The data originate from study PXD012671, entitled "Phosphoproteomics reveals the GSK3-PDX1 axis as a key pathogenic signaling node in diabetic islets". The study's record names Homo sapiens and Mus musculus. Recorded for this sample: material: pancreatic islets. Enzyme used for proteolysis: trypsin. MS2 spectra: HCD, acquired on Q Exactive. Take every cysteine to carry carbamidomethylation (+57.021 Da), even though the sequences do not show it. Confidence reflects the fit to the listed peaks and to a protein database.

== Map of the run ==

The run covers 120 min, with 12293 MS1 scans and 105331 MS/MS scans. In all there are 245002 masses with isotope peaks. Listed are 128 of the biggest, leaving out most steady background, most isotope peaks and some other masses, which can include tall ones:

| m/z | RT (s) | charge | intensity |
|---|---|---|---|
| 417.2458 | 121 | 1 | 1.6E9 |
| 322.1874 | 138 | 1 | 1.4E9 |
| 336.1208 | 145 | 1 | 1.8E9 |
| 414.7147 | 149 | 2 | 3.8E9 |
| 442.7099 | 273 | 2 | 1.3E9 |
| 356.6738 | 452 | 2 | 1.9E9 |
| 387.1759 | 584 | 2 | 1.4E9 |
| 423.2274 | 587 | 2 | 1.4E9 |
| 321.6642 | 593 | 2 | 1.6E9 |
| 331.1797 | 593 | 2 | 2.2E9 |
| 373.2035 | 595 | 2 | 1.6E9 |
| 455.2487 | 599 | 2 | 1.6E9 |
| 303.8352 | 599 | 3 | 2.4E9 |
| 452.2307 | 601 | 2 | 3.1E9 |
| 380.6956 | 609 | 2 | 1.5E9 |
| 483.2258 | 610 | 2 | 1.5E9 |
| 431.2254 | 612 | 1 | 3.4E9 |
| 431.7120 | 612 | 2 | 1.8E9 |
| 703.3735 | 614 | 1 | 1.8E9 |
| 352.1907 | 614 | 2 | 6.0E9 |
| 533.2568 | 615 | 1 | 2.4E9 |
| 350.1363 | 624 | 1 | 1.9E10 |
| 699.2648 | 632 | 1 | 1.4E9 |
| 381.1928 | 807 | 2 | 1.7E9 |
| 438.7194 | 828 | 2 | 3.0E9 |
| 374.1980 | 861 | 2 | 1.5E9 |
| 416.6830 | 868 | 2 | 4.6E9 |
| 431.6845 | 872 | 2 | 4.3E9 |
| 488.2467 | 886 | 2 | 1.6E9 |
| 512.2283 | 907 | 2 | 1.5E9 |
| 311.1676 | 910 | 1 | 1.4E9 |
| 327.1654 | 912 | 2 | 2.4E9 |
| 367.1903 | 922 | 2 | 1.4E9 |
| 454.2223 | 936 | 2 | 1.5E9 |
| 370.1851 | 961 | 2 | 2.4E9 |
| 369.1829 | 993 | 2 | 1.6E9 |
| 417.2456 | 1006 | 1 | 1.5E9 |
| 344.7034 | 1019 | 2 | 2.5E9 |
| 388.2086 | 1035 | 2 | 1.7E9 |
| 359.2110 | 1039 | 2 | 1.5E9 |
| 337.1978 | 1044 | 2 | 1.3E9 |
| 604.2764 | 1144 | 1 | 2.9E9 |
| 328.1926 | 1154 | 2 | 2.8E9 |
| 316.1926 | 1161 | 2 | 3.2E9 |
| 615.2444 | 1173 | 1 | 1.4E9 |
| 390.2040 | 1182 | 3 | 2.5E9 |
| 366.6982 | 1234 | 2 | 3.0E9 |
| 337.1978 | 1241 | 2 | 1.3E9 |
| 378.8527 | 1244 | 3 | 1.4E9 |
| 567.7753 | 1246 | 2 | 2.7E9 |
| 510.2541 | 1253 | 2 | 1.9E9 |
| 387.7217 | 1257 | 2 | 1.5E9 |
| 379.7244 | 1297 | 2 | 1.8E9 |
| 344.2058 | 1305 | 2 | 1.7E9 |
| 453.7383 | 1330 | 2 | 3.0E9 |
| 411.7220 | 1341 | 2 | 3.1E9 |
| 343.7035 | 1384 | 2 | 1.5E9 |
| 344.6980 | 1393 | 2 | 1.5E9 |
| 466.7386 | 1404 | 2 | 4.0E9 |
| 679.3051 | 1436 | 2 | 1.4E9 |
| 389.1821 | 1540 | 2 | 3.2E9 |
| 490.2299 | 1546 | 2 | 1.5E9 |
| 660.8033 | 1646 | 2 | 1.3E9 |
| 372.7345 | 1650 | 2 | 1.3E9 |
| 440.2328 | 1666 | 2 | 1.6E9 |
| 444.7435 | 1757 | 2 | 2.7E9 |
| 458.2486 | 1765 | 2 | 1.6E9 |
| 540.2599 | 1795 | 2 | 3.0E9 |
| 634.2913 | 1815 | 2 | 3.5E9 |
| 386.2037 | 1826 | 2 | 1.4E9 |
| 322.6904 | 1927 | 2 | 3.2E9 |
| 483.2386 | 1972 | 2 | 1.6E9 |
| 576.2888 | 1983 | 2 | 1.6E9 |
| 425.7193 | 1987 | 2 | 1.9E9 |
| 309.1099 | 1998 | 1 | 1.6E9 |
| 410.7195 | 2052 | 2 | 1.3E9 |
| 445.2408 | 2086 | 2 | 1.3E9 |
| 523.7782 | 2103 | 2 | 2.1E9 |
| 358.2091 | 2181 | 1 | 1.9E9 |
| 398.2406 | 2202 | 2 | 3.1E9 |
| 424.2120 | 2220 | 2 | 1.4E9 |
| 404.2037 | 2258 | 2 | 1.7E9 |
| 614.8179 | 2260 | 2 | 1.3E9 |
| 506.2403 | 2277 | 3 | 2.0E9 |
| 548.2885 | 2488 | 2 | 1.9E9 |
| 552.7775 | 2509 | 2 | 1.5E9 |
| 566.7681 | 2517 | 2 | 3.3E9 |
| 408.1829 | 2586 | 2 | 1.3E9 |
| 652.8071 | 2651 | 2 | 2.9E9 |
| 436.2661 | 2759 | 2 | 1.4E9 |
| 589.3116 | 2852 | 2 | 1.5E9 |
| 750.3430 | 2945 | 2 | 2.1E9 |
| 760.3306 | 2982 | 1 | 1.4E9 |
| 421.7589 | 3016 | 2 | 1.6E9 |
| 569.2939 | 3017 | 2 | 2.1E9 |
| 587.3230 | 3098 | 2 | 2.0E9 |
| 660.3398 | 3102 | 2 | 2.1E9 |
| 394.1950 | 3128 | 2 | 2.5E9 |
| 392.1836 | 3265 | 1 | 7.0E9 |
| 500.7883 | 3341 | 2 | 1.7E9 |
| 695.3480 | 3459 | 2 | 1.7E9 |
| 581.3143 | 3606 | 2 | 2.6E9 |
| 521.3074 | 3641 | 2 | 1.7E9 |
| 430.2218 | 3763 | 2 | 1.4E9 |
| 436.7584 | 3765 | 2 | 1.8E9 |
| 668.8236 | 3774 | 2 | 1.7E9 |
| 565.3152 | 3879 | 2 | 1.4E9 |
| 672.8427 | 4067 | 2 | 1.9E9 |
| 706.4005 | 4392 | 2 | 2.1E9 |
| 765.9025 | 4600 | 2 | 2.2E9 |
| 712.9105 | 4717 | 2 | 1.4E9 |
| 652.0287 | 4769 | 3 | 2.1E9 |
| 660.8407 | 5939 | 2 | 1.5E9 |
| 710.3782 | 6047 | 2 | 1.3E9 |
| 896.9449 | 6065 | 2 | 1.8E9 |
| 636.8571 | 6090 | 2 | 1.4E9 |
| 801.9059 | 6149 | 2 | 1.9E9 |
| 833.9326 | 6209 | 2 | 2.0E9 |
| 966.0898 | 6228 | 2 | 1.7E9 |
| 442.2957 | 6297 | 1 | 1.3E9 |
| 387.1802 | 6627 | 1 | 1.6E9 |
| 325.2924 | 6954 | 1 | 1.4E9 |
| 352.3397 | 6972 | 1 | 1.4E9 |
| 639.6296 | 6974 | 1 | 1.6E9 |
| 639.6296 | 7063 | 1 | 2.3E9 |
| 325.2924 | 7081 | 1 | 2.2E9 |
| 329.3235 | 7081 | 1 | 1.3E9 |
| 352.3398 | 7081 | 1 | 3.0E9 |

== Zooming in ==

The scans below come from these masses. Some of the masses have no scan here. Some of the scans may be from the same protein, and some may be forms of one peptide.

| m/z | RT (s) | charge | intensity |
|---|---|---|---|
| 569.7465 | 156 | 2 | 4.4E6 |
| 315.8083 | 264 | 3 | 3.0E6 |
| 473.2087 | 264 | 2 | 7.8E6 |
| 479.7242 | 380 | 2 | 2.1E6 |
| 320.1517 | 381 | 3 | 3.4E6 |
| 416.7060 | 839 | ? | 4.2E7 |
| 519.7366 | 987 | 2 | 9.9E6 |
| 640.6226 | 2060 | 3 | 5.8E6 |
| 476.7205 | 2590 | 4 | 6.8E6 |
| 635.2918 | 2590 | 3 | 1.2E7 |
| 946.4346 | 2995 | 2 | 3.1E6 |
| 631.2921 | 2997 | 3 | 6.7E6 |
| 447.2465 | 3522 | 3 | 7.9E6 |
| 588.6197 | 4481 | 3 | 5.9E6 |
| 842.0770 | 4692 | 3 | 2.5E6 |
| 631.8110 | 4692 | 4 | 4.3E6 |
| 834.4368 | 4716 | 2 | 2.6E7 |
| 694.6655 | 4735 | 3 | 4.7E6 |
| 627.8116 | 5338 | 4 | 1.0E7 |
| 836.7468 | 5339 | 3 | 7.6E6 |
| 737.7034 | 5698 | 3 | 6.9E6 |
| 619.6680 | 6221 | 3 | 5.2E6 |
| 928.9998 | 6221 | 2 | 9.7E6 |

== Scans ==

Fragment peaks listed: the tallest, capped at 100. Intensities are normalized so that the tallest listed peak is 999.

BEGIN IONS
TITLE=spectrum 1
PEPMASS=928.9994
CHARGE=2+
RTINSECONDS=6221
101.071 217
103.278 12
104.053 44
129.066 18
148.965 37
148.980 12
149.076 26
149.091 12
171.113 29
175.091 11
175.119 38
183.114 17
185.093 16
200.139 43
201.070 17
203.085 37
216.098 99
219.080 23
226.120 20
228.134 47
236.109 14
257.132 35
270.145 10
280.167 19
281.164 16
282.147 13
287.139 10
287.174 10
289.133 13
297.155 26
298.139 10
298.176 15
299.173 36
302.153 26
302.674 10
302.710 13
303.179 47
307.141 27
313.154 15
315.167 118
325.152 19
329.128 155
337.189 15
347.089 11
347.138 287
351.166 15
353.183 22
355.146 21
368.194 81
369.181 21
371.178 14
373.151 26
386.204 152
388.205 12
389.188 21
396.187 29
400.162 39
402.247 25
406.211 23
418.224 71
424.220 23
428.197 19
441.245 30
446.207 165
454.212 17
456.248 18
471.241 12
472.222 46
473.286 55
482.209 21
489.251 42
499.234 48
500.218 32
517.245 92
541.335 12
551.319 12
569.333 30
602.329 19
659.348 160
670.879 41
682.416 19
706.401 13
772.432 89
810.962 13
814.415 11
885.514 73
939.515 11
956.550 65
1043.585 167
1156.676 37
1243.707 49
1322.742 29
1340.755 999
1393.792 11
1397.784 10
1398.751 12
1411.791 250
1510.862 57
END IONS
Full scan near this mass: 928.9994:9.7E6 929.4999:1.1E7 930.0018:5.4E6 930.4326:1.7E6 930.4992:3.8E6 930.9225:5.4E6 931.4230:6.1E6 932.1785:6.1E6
Best hit: MSQVAPSLSALIGEAVGAR (confidence 99%)
Peak identities: [(1340.755, "y14"), (347.138, "b3"), (1411.791, "y15"), (101.071, "imm(Q)"), (1043.585, "y11"), (446.207, "b4"), (659.348, "y7"), (329.128, "b3-H2O"), (386.204, "internal-SQVA"), (315.167, "internal-SQV"), (216.098, "internal-SQ"), (517.245, "b5"), (772.432, "y8"), (885.514, "y9"), (956.550, "y10"), (1510.862, "y16"), (473.286, "y5"), (1243.707, "y13"), (499.234, "b5-H2O"), (228.134, "internal-QV"), (303.179, "y3"), (104.053, "imm(M)"), (200.139, "internal-QV-CO"), (489.251, "a5"), (670.879, "y14^2"), (175.119, "y1"), (1156.676, "y12"), (299.173, "internal-QVA"), (500.218, "b5-NH3"), (569.333, "internal-PSLSAL"), (1322.742, "y14-H2O"), (171.113, "internal-VA"), (297.155, "internal-SQV-H2O"), (402.247, "y4"), (219.080, "b2"), (280.167, "internal-PSL-H2O"), (428.197, "b4-H2O"), (602.329, "y6"), (456.248, "internal-PSLSA"), (129.066, "internal-GA"), (201.070, "b2-H2O"), (185.093, "internal-PS"), (298.176, "internal-PSL"), (810.962, "y17-H2O^2"), (706.401, "y15^2"), (814.415, "b8"), (1393.792, "y15-H2O")]

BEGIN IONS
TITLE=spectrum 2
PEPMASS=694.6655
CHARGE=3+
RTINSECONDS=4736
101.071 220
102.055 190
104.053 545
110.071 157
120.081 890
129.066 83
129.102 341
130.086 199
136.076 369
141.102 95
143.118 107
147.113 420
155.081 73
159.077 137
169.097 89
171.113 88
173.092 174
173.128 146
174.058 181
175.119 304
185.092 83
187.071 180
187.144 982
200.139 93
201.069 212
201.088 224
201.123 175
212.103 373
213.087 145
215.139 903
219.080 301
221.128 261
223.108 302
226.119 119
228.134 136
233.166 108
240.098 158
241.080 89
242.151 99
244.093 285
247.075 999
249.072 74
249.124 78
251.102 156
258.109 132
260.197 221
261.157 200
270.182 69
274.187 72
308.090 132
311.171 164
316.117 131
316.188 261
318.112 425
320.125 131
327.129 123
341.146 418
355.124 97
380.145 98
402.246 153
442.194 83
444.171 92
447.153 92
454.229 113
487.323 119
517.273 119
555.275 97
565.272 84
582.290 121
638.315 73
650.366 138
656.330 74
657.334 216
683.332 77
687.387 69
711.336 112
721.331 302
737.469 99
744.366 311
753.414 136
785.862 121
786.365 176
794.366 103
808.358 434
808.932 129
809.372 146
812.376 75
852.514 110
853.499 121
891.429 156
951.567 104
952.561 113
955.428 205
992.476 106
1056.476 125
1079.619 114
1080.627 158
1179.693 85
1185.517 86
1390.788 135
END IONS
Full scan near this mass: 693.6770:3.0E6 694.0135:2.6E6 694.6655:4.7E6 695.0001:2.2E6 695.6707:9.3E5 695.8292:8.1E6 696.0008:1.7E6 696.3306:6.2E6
Best hit: TLTPAGDLQETFSGM(+15.99)DQVR (confidence 99%)
Peak identities: [(187.144, "a2"), (215.139, "b2"), (120.081, "imm(F)"), (104.053, "imm(M)"), (808.358, "y7"), (341.146, "internal-PAGD"), (744.366, "y7-CH4SO"), (175.119, "y1"), (721.331, "y6"), (244.093, "internal-AGD"), (316.188, "b3"), (101.071, "imm(Q)"), (657.334, "y6-CH4SO"), (955.428, "y8"), (102.055, "imm(E)"), (891.429, "y8-CH4SO"), (402.246, "y3"), (1056.476, "y9"), (582.290, "internal-PAGDLQ"), (226.119, "internal-PAG"), (517.273, "y4"), (454.229, "internal-PAGDL"), (992.476, "y9-CH4SO"), (1185.517, "y10"), (656.330, "b7"), (638.315, "b7-H2O"), (274.187, "y2")]
Probably co-isolated: MDAEQDPNVQVDHLNLLK (3+, m/z 693.68): y1 147.113, b2 247.075, y2 260.197, b3 318.112, b4 447.153, y4 487.323, y6 737.469, y8 951.567, y9 1079.619

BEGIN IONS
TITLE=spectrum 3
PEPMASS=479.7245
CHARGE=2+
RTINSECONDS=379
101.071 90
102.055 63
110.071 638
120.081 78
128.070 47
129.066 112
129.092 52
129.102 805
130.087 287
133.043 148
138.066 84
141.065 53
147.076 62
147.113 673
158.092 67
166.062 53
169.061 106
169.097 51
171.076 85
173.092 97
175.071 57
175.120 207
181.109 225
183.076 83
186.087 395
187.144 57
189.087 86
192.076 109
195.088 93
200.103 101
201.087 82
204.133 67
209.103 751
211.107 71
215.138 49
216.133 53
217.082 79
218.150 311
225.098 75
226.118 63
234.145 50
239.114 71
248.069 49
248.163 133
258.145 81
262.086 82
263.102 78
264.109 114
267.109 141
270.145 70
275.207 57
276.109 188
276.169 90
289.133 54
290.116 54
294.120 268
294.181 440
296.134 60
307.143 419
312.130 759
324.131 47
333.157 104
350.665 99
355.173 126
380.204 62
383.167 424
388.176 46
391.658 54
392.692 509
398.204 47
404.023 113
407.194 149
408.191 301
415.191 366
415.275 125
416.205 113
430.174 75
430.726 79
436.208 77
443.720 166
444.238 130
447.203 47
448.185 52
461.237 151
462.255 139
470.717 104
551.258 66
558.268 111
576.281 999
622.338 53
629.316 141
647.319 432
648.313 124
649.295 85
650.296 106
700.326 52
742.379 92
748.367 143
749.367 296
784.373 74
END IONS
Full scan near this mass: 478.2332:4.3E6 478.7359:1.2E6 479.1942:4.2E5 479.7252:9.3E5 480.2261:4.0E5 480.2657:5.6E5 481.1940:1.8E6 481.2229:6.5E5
Best hit: SSHAPATCK (confidence 99%)
Peak identities: [(576.281, "y5"), (129.102, "y1-H2O"), (312.130, "b3"), (147.113, "y1"), (110.071, "imm(H)"), (392.692, "y7^2"), (647.319, "y6"), (383.167, "b4"), (307.143, "y2"), (408.191, "y3"), (130.087, "y1-NH3"), (294.120, "b3-H2O"), (133.043, "imm(C(cam))"), (355.173, "a4"), (558.268, "y5-H2O"), (470.717, "parent-H2O^2"), (436.208, "y8^2"), (430.174, "internal-PATC"), (784.373, "y7"), (270.145, "internal-PAT"), (551.258, "b6"), (147.076, "a2"), (296.134, "internal-SHA"), (175.071, "b2"), (289.133, "y2-H2O"), (290.116, "y2-NH3")]

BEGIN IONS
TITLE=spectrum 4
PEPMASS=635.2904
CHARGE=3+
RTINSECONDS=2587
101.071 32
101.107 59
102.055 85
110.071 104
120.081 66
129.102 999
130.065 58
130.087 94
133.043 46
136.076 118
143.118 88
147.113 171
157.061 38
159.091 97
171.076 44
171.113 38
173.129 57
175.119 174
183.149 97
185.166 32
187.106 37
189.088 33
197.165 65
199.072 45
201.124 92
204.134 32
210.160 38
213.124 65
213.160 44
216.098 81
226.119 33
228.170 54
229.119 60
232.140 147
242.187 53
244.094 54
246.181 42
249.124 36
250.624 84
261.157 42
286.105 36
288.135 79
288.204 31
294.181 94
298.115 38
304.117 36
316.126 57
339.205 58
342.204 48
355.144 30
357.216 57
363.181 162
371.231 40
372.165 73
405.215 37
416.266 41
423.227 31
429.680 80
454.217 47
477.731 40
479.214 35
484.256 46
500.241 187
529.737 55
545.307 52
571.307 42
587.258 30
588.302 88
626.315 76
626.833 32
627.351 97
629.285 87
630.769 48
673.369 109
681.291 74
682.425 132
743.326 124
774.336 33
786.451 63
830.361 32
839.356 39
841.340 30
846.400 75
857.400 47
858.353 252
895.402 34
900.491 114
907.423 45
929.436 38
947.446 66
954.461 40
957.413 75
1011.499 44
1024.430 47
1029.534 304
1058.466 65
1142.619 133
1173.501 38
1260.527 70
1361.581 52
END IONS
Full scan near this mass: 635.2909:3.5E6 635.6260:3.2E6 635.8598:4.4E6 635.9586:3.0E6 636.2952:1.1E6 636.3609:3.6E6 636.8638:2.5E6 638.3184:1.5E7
Best hit: KVEWTSDTVDNEHMGR (confidence 99%)
Peak identities: [(858.353, "y7"), (500.241, "y4"), (175.119, "y1"), (363.181, "y3"), (232.140, "y2"), (743.326, "y6"), (110.071, "imm(H)"), (159.091, "imm(W)"), (629.285, "y5"), (102.055, "imm(E)"), (250.624, "y4^2"), (429.680, "y7^2"), (957.413, "y8"), (846.400, "b7"), (681.291, "y12^2"), (372.165, "y6^2"), (1260.527, "y11"), (947.446, "b8"), (1058.466, "y9"), (101.107, "a1"), (339.205, "b3-H2O"), (357.216, "b3"), (529.737, "y9^2"), (228.170, "b2"), (1361.581, "y12"), (630.769, "y11^2"), (929.436, "b8-H2O"), (1173.501, "y10"), (210.160, "b2-H2O"), (304.117, "internal-TSD"), (286.105, "internal-TSD-H2O"), (479.214, "y8^2"), (774.336, "y13^2"), (587.258, "y10^2")]

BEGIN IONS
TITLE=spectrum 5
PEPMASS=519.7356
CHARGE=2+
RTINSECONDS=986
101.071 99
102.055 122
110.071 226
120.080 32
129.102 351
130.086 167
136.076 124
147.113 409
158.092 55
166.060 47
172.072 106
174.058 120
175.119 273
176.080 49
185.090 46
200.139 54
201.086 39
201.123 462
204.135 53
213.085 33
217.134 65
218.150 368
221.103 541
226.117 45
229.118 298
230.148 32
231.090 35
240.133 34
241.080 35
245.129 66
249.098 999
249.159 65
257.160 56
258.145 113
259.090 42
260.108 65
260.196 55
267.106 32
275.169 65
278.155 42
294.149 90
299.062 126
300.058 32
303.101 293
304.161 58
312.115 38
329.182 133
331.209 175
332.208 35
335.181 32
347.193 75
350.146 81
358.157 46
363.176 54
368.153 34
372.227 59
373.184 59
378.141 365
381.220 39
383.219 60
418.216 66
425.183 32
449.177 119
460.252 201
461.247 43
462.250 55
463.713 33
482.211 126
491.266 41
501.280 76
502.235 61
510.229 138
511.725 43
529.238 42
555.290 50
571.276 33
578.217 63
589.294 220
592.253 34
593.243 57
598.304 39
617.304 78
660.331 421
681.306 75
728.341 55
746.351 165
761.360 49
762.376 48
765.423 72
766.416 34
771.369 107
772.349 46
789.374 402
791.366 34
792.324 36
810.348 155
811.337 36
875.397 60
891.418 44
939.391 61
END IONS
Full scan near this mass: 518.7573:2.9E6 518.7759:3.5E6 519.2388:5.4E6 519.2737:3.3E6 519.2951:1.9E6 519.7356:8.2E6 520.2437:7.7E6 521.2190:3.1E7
Best hit: VEEAQGMM(+15.99)K (confidence 65%); else VEEAQGM(+15.99)MK (confidence 35%)
The peaks do not settle the modification site.
Peak identities for the first candidate: [(201.123, "a2"), (147.113, "y1"), (129.102, "y1-H2O"), (229.118, "b2"), (130.086, "y1-NH3"), (746.351, "y7-CH4SO"), (810.348, "y7"), (482.211, "y4"), (102.055, "imm(E)"), (101.071, "imm(Q)"), (294.149, "y2"), (617.304, "y6-CH4SO"), (681.306, "y6"), (939.391, "y8"), (875.397, "y8-CH4SO"), (593.243, "y5-NH3"), (358.157, "b3"), (230.148, "y2-CH4SO")]

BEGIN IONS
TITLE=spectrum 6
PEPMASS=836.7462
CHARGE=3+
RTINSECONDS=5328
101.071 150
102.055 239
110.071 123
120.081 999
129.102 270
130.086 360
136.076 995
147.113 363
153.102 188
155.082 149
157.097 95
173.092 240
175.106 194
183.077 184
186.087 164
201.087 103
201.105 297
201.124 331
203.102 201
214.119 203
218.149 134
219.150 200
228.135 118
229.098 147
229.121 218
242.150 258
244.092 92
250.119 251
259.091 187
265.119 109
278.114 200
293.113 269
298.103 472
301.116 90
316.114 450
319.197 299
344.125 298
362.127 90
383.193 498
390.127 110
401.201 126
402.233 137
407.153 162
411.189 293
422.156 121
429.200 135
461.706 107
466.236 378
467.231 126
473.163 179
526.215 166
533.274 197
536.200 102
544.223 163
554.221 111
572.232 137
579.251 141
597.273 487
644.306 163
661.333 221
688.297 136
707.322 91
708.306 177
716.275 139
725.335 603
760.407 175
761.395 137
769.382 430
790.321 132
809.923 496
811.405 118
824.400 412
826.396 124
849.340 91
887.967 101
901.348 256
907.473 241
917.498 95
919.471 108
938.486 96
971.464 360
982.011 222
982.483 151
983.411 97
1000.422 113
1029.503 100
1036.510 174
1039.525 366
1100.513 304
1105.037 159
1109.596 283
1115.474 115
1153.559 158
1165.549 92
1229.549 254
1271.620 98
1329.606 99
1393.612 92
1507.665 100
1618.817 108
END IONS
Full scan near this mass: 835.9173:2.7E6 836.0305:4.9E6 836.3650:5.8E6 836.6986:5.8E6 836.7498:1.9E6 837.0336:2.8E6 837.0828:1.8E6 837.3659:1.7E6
Best hit: TTPMDSTGVPHILEHTVLCGSQK (confidence 99%)
Peak identities: [(809.923, "y14^2"), (769.382, "y21^3"), (1039.525, "y19^2"), (147.113, "y1"), (130.086, "y1-NH3"), (129.102, "y1-H2O"), (173.092, "y3-NH3^2"), (102.055, "imm(E)"), (982.011, "y18^2"), (203.102, "b2"), (175.106, "a2"), (1036.510, "b19-H2O^2"), (1105.037, "y20^2"), (1153.559, "y21^2"), (101.071, "imm(Q)"), (579.251, "y5"), (761.395, "y13^2"), (110.071, "imm(H)"), (1618.817, "y14"), (887.967, "y16^2"), (1029.503, "y9"), (1271.620, "y11"), (938.486, "y17^2")]

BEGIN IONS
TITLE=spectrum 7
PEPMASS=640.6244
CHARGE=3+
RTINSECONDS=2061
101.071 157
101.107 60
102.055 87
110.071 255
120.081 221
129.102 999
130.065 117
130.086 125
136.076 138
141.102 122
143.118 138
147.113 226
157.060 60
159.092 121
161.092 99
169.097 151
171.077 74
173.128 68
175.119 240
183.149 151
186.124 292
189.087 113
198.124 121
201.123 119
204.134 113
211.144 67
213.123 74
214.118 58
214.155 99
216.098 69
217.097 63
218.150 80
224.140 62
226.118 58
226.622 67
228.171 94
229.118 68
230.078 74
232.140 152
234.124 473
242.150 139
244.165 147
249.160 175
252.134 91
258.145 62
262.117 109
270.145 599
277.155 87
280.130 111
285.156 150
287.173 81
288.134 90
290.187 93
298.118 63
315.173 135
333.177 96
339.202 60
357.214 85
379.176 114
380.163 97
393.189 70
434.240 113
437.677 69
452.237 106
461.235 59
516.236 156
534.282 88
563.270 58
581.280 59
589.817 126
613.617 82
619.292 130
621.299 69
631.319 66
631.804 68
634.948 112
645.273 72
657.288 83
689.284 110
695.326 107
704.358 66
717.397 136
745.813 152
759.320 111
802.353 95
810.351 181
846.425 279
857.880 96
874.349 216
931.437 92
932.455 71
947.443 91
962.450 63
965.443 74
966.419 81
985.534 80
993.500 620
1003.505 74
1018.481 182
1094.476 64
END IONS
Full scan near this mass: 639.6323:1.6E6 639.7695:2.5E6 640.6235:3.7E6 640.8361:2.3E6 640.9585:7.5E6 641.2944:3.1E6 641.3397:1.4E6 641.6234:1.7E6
Against scan 4, the neutral mass is about 16.00 Da heavier. Recurring here: that scan's b2, b3, b8, y1 and y2. Moved by the same mass, divided by the ion's charge: scan 4's y3 to 379.176, y4 to 516.236, y5 to 645.273, y6 to 759.320, y6^2 to 380.163.
Best hit: KVEWTSDTVDNEHM(+15.99)GR (confidence 99%)
Peak identities: [(110.071, "imm(H)"), (175.119, "y1"), (874.349, "y7"), (810.351, "y7-CH4SO"), (516.236, "y4"), (232.140, "y2"), (619.292, "parent-CH4SO^3"), (159.092, "imm(W)"), (379.176, "y3"), (634.948, "parent-NH3^3"), (759.320, "y6"), (689.284, "y12^2"), (695.326, "y6-CH4SO"), (452.237, "y4-CH4SO"), (380.163, "y6^2"), (228.171, "b2"), (947.443, "b8"), (102.055, "imm(E)"), (357.214, "b3"), (657.288, "y12-CH4SO^2"), (645.273, "y5"), (437.677, "y7^2"), (211.144, "b2-NH3"), (339.202, "b3-H2O"), (101.107, "a1"), (581.280, "b10^2")]

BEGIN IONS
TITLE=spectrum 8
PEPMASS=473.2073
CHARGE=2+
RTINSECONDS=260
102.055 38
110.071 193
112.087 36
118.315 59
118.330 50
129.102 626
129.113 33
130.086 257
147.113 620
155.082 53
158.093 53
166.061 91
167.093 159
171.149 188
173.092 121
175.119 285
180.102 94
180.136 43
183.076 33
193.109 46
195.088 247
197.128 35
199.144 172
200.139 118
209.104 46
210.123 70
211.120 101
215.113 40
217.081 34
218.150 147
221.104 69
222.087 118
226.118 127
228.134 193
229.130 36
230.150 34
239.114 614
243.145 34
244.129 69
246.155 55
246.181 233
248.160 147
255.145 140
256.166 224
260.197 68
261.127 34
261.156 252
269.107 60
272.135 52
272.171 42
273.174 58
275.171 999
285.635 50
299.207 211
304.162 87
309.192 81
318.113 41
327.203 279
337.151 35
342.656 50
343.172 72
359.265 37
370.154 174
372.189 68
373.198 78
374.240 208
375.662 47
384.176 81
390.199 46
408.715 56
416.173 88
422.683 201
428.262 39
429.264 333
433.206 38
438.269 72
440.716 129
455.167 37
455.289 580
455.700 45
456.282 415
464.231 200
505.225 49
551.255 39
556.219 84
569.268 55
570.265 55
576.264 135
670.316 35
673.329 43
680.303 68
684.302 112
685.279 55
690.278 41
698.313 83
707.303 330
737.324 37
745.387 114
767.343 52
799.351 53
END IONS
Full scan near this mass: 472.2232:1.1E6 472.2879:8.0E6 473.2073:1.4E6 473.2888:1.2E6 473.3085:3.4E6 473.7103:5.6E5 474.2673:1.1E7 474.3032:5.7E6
Best hit: THMADENK (confidence 99%)
Peak identities: [(129.102, "y1-H2O"), (147.113, "y1"), (239.114, "b2"), (707.303, "y6"), (130.086, "y1-NH3"), (261.156, "y2"), (422.683, "y7^2"), (110.071, "imm(H)"), (370.154, "b3"), (576.264, "y5"), (211.120, "a2"), (556.219, "b5"), (244.129, "y2-NH3"), (221.104, "b2-H2O"), (372.189, "y3-H2O"), (505.225, "y4"), (390.199, "y3"), (318.113, "internal-MAD"), (690.278, "y6-NH3"), (102.055, "imm(E)"), (243.145, "y2-H2O")]

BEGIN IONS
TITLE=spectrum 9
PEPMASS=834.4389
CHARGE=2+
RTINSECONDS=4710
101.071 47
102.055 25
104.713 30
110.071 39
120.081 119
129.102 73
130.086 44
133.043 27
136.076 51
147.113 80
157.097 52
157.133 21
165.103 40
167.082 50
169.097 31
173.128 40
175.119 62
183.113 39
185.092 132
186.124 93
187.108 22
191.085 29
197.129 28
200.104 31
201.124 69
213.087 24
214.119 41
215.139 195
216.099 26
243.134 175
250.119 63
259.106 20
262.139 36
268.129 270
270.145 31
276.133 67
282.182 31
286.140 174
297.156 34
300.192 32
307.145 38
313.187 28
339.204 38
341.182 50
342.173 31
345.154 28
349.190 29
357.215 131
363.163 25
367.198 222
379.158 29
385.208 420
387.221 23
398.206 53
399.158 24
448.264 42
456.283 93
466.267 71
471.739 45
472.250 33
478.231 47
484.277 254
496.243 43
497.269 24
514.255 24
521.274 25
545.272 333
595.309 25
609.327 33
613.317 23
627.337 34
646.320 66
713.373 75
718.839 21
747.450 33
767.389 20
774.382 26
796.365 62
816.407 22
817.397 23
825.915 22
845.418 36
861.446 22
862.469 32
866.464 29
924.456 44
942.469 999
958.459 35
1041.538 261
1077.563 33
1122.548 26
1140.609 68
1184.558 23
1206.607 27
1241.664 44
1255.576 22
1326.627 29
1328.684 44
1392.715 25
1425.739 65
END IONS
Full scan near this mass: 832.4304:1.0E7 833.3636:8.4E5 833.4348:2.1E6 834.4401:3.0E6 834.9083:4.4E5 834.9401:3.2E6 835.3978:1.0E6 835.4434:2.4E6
Best hit: IEPSTVVPAQTPWDK (confidence 99%)
Peak identities: [(942.469, "y8"), (385.208, "internal-PSTV"), (545.272, "y4"), (268.129, "internal-PST-H2O"), (1041.538, "y9"), (484.277, "internal-PSTVV"), (215.139, "a2"), (243.134, "b2"), (286.140, "internal-PST"), (147.113, "y1"), (713.373, "y13^2"), (129.102, "y1-H2O"), (1140.609, "y10"), (646.320, "y5"), (1425.739, "y13"), (398.206, "internal-PAQT"), (101.071, "imm(Q)"), (471.739, "y8^2"), (1241.664, "y11"), (924.456, "y8-H2O"), (130.086, "y1-NH3"), (1328.684, "y12"), (262.139, "y2"), (845.418, "y7"), (627.337, "b6"), (297.156, "internal-PAQ"), (609.327, "b6-H2O"), (300.192, "internal-TVV"), (282.182, "internal-TVV-H2O"), (774.382, "y6"), (102.055, "imm(E)"), (521.274, "y9^2"), (387.221, "internal-STVV"), (825.915, "parent-NH3^2")]

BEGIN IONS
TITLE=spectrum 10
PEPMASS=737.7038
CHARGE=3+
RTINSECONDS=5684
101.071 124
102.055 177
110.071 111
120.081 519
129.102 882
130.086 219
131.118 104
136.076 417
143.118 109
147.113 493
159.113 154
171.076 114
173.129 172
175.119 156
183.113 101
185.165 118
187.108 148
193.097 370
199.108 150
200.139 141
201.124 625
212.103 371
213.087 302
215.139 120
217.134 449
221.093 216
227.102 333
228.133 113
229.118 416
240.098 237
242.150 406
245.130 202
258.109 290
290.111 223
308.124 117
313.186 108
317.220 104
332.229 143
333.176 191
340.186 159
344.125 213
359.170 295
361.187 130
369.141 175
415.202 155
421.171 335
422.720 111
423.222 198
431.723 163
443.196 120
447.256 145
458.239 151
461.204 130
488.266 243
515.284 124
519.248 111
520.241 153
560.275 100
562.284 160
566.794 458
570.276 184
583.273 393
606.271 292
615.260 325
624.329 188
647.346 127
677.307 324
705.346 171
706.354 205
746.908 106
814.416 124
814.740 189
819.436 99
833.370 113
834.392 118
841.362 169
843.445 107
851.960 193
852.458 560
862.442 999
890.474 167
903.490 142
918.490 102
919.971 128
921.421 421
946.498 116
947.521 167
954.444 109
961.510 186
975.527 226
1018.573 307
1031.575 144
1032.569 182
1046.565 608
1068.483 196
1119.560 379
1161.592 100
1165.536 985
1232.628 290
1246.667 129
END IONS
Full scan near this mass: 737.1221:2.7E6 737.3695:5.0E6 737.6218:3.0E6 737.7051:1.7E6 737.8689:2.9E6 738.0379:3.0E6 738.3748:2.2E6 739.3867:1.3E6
Best hit: TREIFTNLAPFSEVSADGEK (confidence 99%)
Peak identities: [(862.442, "b7"), (1165.536, "y11"), (129.102, "y1-H2O"), (1046.565, "b9"), (120.081, "imm(F)"), (147.113, "y1"), (921.421, "y9"), (583.273, "y11^2"), (1018.573, "a9"), (606.271, "y6"), (488.266, "b8^2"), (975.527, "b8"), (130.086, "y1-NH3"), (1068.483, "y10"), (333.176, "y3"), (102.055, "imm(E)"), (705.346, "y7"), (431.723, "b7^2"), (461.204, "y9^2"), (647.346, "b5"), (834.392, "y8"), (519.248, "y5"), (422.720, "b7-H2O^2"), (560.275, "internal-PFSEV")]

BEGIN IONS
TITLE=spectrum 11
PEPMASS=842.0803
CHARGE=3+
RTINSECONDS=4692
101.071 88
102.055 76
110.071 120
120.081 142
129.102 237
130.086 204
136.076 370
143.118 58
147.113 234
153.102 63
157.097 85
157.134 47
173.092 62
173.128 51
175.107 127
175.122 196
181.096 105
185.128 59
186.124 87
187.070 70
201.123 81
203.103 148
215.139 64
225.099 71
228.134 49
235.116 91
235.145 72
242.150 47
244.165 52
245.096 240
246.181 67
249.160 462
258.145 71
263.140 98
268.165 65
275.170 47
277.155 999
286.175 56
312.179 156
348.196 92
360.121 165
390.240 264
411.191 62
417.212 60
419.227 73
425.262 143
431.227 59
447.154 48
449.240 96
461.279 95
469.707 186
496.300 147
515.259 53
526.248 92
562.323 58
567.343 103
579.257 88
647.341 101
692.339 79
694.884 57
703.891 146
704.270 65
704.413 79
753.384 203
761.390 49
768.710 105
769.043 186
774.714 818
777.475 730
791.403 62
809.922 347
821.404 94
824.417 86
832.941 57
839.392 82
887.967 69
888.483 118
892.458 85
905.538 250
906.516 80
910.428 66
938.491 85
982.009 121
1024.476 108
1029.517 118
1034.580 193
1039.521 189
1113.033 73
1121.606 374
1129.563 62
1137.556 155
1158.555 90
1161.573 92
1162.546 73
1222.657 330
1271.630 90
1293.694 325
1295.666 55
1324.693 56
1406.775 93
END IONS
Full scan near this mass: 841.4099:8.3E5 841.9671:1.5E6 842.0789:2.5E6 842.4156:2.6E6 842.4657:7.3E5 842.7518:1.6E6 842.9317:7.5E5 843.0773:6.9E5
Relative to scan 6, the neutral mass is about 16.00 Da heavier. Recurring here: that scan's y9, y11, y13^2, y14^2, y16^2, y17^2, y18^2 and y19^2. Moved by the same mass, divided by the ion's charge: scan 6's y20^2 to 1113.033, y21^2 to 1161.573, y21^3 to 774.714.
Best hit: TTPM(+15.99)DSTGVPHILEHTVLCGSQK (confidence 99%)
Peak identities: [(774.714, "y21^3"), (809.922, "y14^2"), (129.102, "y1-H2O"), (147.113, "y1"), (130.086, "y1-NH3"), (1039.521, "y19^2"), (203.103, "b2"), (175.107, "a2"), (982.009, "y18^2"), (110.071, "imm(H)"), (1029.517, "y9"), (1161.573, "y21^2"), (1271.630, "y11"), (1158.555, "y10"), (101.071, "imm(Q)"), (579.257, "y5"), (938.491, "y17^2"), (892.458, "y8"), (692.339, "y6"), (102.055, "imm(E)"), (1113.033, "y20^2"), (419.227, "y4"), (258.145, "y2-NH3"), (887.967, "y16^2"), (791.403, "y7"), (1129.563, "y21-CH4SO^2"), (173.092, "y3-NH3^2"), (515.259, "y9^2"), (761.390, "y13^2"), (275.170, "y2")]

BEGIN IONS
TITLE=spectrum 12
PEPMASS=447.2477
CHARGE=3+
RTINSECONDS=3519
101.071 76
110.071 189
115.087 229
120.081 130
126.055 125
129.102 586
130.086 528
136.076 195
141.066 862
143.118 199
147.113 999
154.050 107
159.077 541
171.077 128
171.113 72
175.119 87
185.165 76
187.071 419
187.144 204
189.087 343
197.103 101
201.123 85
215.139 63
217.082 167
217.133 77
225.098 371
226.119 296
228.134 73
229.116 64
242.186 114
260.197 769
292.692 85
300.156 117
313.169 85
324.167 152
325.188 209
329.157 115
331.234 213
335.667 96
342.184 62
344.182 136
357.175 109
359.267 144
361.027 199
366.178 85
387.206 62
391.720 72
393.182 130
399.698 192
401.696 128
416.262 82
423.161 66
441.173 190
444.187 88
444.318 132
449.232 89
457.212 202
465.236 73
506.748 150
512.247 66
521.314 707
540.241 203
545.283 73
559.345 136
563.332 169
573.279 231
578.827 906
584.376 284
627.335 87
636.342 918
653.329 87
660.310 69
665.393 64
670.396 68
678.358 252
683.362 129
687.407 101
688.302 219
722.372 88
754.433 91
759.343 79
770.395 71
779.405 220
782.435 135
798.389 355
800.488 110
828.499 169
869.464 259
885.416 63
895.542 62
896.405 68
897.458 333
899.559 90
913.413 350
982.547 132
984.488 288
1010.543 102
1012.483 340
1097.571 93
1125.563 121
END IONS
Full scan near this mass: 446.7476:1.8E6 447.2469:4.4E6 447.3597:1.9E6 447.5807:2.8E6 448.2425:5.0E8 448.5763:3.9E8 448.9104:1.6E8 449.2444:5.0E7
Best hit: SESHVIQDIALK (confidence 99%)
Peak identities: [(147.113, "y1"), (260.197, "y2"), (129.102, "y1-H2O"), (130.086, "y1-NH3"), (189.087, "a2"), (331.234, "y3"), (540.241, "b5"), (441.173, "b4"), (110.071, "imm(H)"), (217.082, "b2"), (324.167, "internal-SHV"), (559.345, "y5"), (444.318, "y4"), (300.156, "internal-DIA"), (242.186, "y2-H2O"), (800.488, "y7"), (357.175, "internal-IQD"), (687.407, "y6"), (899.559, "y8"), (653.329, "b6"), (101.071, "imm(Q)"), (896.405, "b8"), (512.247, "a5"), (423.161, "b4-H2O")]
Probably co-isolated: ADDGRPFPQVIK (3+, m/z 448.24): b2 187.071, y3 359.267, y5 584.376, b7 759.343, y7 828.499

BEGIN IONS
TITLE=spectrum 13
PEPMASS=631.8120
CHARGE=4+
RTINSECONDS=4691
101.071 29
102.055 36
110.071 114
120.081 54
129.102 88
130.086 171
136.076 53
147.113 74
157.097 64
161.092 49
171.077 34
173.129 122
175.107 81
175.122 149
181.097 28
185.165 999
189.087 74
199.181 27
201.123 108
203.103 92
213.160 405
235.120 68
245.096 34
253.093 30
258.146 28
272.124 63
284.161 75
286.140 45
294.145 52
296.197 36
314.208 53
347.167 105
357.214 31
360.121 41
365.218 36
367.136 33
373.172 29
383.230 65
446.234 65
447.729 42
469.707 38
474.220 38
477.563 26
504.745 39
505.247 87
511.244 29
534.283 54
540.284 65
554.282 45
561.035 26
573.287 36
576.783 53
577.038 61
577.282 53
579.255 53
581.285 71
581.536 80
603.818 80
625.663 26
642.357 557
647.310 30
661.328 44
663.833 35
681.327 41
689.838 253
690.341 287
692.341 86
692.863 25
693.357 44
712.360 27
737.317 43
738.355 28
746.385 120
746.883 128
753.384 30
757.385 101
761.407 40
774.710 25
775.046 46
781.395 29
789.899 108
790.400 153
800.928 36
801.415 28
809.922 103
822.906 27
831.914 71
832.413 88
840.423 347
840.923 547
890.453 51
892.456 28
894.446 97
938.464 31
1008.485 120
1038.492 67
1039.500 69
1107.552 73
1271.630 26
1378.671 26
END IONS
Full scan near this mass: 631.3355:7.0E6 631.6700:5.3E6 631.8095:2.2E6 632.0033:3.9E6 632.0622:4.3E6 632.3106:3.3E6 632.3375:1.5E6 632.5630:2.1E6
Same neutral mass as scan 11, in a different charge state and at about the same time. Recurring here: that scan's b2, y1, y5, y6, y8, y11, y14^2 and y21^3.
Best hit: TTPM(+15.99)DSTGVPHILEHTVLCGSQK (confidence 90%)
Peak identities: [(130.086, "y1-NH3"), (110.071, "imm(H)"), (809.922, "y14^2"), (203.103, "b2"), (129.102, "y1-H2O"), (692.341, "y6"), (175.107, "a2"), (581.536, "y21^4 13C"), (147.113, "y1"), (581.285, "y21^4"), (540.284, "y14^3"), (579.255, "y5"), (775.046, "y21^3 13C"), (693.357, "y19^3"), (102.055, "imm(E)"), (101.071, "imm(Q)"), (801.415, "y14-NH3^2"), (892.456, "y8"), (258.146, "y2-NH3"), (1271.630, "y11"), (774.710, "y21^3"), (692.863, "y12^2")]
Probably co-isolated: LVTSIGDVVNHDPVVGDR (3+, m/z 631.34): b2 213.160, b3 314.208, y3 347.167, y4 446.234, y6 642.357, y7 757.385, y8 894.446, y9 1008.485, y10 1107.552, y13 1378.671

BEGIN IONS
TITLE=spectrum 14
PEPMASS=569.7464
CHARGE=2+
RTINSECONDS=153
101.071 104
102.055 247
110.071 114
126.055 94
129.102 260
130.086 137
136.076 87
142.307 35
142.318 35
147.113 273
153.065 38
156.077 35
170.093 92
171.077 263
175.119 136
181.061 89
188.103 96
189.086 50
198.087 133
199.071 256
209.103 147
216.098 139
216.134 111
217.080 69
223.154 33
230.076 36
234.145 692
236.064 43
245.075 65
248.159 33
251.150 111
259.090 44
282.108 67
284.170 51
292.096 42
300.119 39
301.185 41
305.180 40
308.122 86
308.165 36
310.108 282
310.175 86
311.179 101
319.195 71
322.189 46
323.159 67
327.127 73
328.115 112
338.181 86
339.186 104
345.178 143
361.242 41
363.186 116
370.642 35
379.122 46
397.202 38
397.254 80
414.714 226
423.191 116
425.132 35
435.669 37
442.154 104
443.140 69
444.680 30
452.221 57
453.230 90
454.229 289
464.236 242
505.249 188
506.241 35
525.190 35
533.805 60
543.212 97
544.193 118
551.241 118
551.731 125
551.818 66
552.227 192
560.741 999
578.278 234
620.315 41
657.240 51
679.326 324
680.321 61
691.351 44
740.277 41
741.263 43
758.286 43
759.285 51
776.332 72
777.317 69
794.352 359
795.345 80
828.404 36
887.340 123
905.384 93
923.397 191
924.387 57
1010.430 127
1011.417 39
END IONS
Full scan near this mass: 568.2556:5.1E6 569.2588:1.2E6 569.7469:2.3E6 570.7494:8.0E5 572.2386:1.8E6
Best hit: QSEDTNTESK (confidence 99%)
Peak identities: [(560.741, "parent-H2O^2"), (234.145, "y2"), (794.352, "y7"), (679.326, "y6"), (147.113, "y1"), (129.102, "y1-H2O"), (199.071, "b2-NH3"), (102.055, "imm(E)"), (464.236, "y4"), (578.278, "y5"), (923.397, "y8"), (345.178, "y3-H2O"), (216.098, "b2"), (130.086, "y1-NH3"), (198.087, "b2-H2O"), (1010.430, "y9"), (887.340, "b8-H2O"), (544.193, "b5-NH3"), (363.186, "y3"), (328.115, "b3-NH3"), (216.134, "y2-H2O"), (101.071, "a1"), (442.154, "b4-H2O"), (188.103, "a2"), (905.384, "y8-H2O"), (327.127, "b3-H2O"), (217.080, "internal-SE"), (443.140, "b4-NH3"), (245.075, "internal-ED"), (759.285, "b7-NH3"), (189.086, "internal-SE-CO")]

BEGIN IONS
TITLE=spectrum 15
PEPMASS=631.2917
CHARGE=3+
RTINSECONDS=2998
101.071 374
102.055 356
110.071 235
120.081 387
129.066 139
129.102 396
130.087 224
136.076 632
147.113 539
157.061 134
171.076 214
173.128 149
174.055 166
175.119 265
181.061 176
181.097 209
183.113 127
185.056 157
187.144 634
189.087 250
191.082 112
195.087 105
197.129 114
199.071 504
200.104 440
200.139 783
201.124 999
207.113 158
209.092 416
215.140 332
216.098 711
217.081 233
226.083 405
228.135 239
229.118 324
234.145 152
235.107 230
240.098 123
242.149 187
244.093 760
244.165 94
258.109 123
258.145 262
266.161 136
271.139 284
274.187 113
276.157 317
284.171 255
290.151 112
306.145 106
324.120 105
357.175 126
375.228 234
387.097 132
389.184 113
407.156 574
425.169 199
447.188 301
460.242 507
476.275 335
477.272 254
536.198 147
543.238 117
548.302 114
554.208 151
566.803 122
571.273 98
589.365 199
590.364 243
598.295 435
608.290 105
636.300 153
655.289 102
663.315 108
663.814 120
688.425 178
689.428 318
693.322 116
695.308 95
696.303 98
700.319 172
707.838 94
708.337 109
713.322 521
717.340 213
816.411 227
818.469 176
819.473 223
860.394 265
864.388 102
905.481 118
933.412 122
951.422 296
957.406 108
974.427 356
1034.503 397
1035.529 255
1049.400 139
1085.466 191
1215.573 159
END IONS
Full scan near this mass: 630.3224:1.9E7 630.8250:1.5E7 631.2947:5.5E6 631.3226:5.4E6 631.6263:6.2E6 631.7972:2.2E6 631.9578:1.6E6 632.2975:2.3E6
Best hit: NEYAAQLQNFN(+0.98)GEQHK (confidence 99%)
Peak identities: [(244.093, "b2"), (216.098, "a2"), (136.076, "imm(Y)"), (407.156, "b3"), (147.113, "y1"), (713.322, "y6"), (598.295, "y5"), (226.083, "b2-H2O"), (129.102, "y1-H2O"), (120.081, "imm(F)"), (101.071, "imm(Q)"), (102.055, "imm(E)"), (974.427, "y8"), (271.139, "y4^2"), (860.394, "y7"), (284.171, "y2"), (110.071, "imm(H)"), (130.087, "y1-NH3"), (1085.466, "y9-NH3"), (1215.573, "y10"), (266.161, "y2-H2O"), (663.814, "y11-NH3^2"), (543.238, "y9-NH3^2"), (708.337, "y12^2 13C"), (663.315, "y11-H2O^2"), (957.406, "y8-NH3"), (306.145, "internal-YAA"), (608.290, "y10^2"), (696.303, "y6-NH3"), (695.308, "y6-H2O"), (707.838, "y12^2")]

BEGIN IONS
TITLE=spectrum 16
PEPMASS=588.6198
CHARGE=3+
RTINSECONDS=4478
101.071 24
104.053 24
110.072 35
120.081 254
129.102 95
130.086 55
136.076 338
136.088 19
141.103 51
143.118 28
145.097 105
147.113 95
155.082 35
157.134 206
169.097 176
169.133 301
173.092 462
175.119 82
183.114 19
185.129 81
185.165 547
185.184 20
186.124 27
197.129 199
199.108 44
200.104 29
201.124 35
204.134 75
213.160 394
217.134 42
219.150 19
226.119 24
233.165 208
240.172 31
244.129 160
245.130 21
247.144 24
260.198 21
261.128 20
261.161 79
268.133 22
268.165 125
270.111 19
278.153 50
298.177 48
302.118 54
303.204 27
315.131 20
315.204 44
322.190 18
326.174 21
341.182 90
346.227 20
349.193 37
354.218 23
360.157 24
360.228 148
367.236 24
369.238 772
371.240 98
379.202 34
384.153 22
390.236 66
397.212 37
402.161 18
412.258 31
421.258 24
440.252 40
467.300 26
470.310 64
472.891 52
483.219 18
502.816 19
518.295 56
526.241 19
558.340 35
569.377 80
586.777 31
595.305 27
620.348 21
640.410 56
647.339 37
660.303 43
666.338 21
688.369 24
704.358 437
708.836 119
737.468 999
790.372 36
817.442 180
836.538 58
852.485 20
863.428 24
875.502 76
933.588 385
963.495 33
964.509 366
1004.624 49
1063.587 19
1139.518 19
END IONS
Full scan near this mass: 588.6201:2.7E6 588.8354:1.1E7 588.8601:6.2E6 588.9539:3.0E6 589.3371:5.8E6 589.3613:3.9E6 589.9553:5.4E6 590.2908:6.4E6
Best hit: AIYPFDGHNEGTLAMK (confidence 90%)
Peak identities: [(136.076, "imm(Y)"), (120.081, "imm(F)"), (157.134, "a2"), (708.836, "y13^2"), (147.113, "y1"), (129.102, "y1-H2O"), (185.129, "b2"), (130.086, "y1-NH3"), (472.891, "y13^3"), (278.153, "y2"), (660.303, "y12^2"), (349.193, "y3"), (790.372, "y14^2"), (110.072, "imm(H)"), (586.777, "y11^2"), (104.053, "imm(M)"), (863.428, "y8"), (620.348, "y6"), (261.128, "y2-NH3")]
Probably co-isolated: LVFLGEQSVGK (2+, m/z 588.84): y2 204.134, b2 213.160, y3 303.204, b3 360.228, y4 390.236, y5 518.295, y6 647.339, y7 704.358, y8 817.442, y9 964.509, y10 1063.587

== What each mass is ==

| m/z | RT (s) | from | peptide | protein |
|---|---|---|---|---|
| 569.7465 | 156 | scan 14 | QSEDTNTESK | LUC7L3 |
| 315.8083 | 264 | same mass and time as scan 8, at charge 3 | THMADENK | FNBP1L |
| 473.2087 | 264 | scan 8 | THMADENK | FNBP1L |
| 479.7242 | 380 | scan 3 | SSHAPATCK | RNF214 |
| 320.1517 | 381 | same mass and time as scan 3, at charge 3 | SSHAPATCK | RNF214 |
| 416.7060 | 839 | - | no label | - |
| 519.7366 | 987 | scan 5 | VEEAQGMM(+15.99)K (site uncertain) | LUC7L3 |
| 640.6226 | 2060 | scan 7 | KVEWTSDTVDNEHM(+15.99)GR | PPP1R11 |
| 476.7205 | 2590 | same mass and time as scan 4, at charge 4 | KVEWTSDTVDNEHMGR | PPP1R11 |
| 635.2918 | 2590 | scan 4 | KVEWTSDTVDNEHMGR | PPP1R11 |
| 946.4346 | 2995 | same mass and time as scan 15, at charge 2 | NEYAAQLQNFN(+0.98)GEQHK | FNBP1L |
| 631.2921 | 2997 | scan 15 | NEYAAQLQNFN(+0.98)GEQHK | FNBP1L |
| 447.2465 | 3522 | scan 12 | SESHVIQDIALK | DENND10 |
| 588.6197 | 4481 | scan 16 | AIYPFDGHNEGTLAMK | FNBP1L |
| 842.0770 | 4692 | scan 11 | TTPM(+15.99)DSTGVPHILEHTVLCGSQK | PITRM1 |
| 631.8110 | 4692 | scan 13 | TTPM(+15.99)DSTGVPHILEHTVLCGSQK | PITRM1 |
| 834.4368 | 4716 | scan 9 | IEPSTVVPAQTPWDK | PITRM1 |
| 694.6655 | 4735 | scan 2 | TLTPAGDLQETFSGM(+15.99)DQVR | PITRM1 |
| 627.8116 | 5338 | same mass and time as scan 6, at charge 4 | TTPMDSTGVPHILEHTVLCGSQK | PITRM1 |
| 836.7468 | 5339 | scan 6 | TTPMDSTGVPHILEHTVLCGSQK | PITRM1 |
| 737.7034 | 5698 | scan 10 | TREIFTNLAPFSEVSADGEK | DENND10 (or a close relative) |
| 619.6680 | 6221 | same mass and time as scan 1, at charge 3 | MSQVAPSLSALIGEAVGAR | NOP56 |
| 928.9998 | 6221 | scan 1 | MSQVAPSLSALIGEAVGAR | NOP56 |

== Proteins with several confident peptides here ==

- Scans 2, 6, 9, 11 and 13: 3 peptides of Presequence protease, mitochondrial (PITRM1, Q5JRX3). These scans cover residues 94-116, 291-305 and 729-747 of its 1037 residues.
- Scans 5 and 14: 2 peptides of Luc7-like protein 3 (LUC7L3, O95232). These scans cover residues 152-160 and 399-408 of its 432 residues.
- Scans 8, 15 and 16: 3 peptides of Formin-binding protein 1-like (FNBP1L, Q5T0N5). These scans cover residues 179-202 and 545-560 of its 605 residues.
- Scans 10 and 12: 2 peptides of DENN domain-containing protein 10 (DENND10, Q8TCE6). These scans cover residues 293-324 of its 357 residues. 1 of the peptides could also come from a close relative.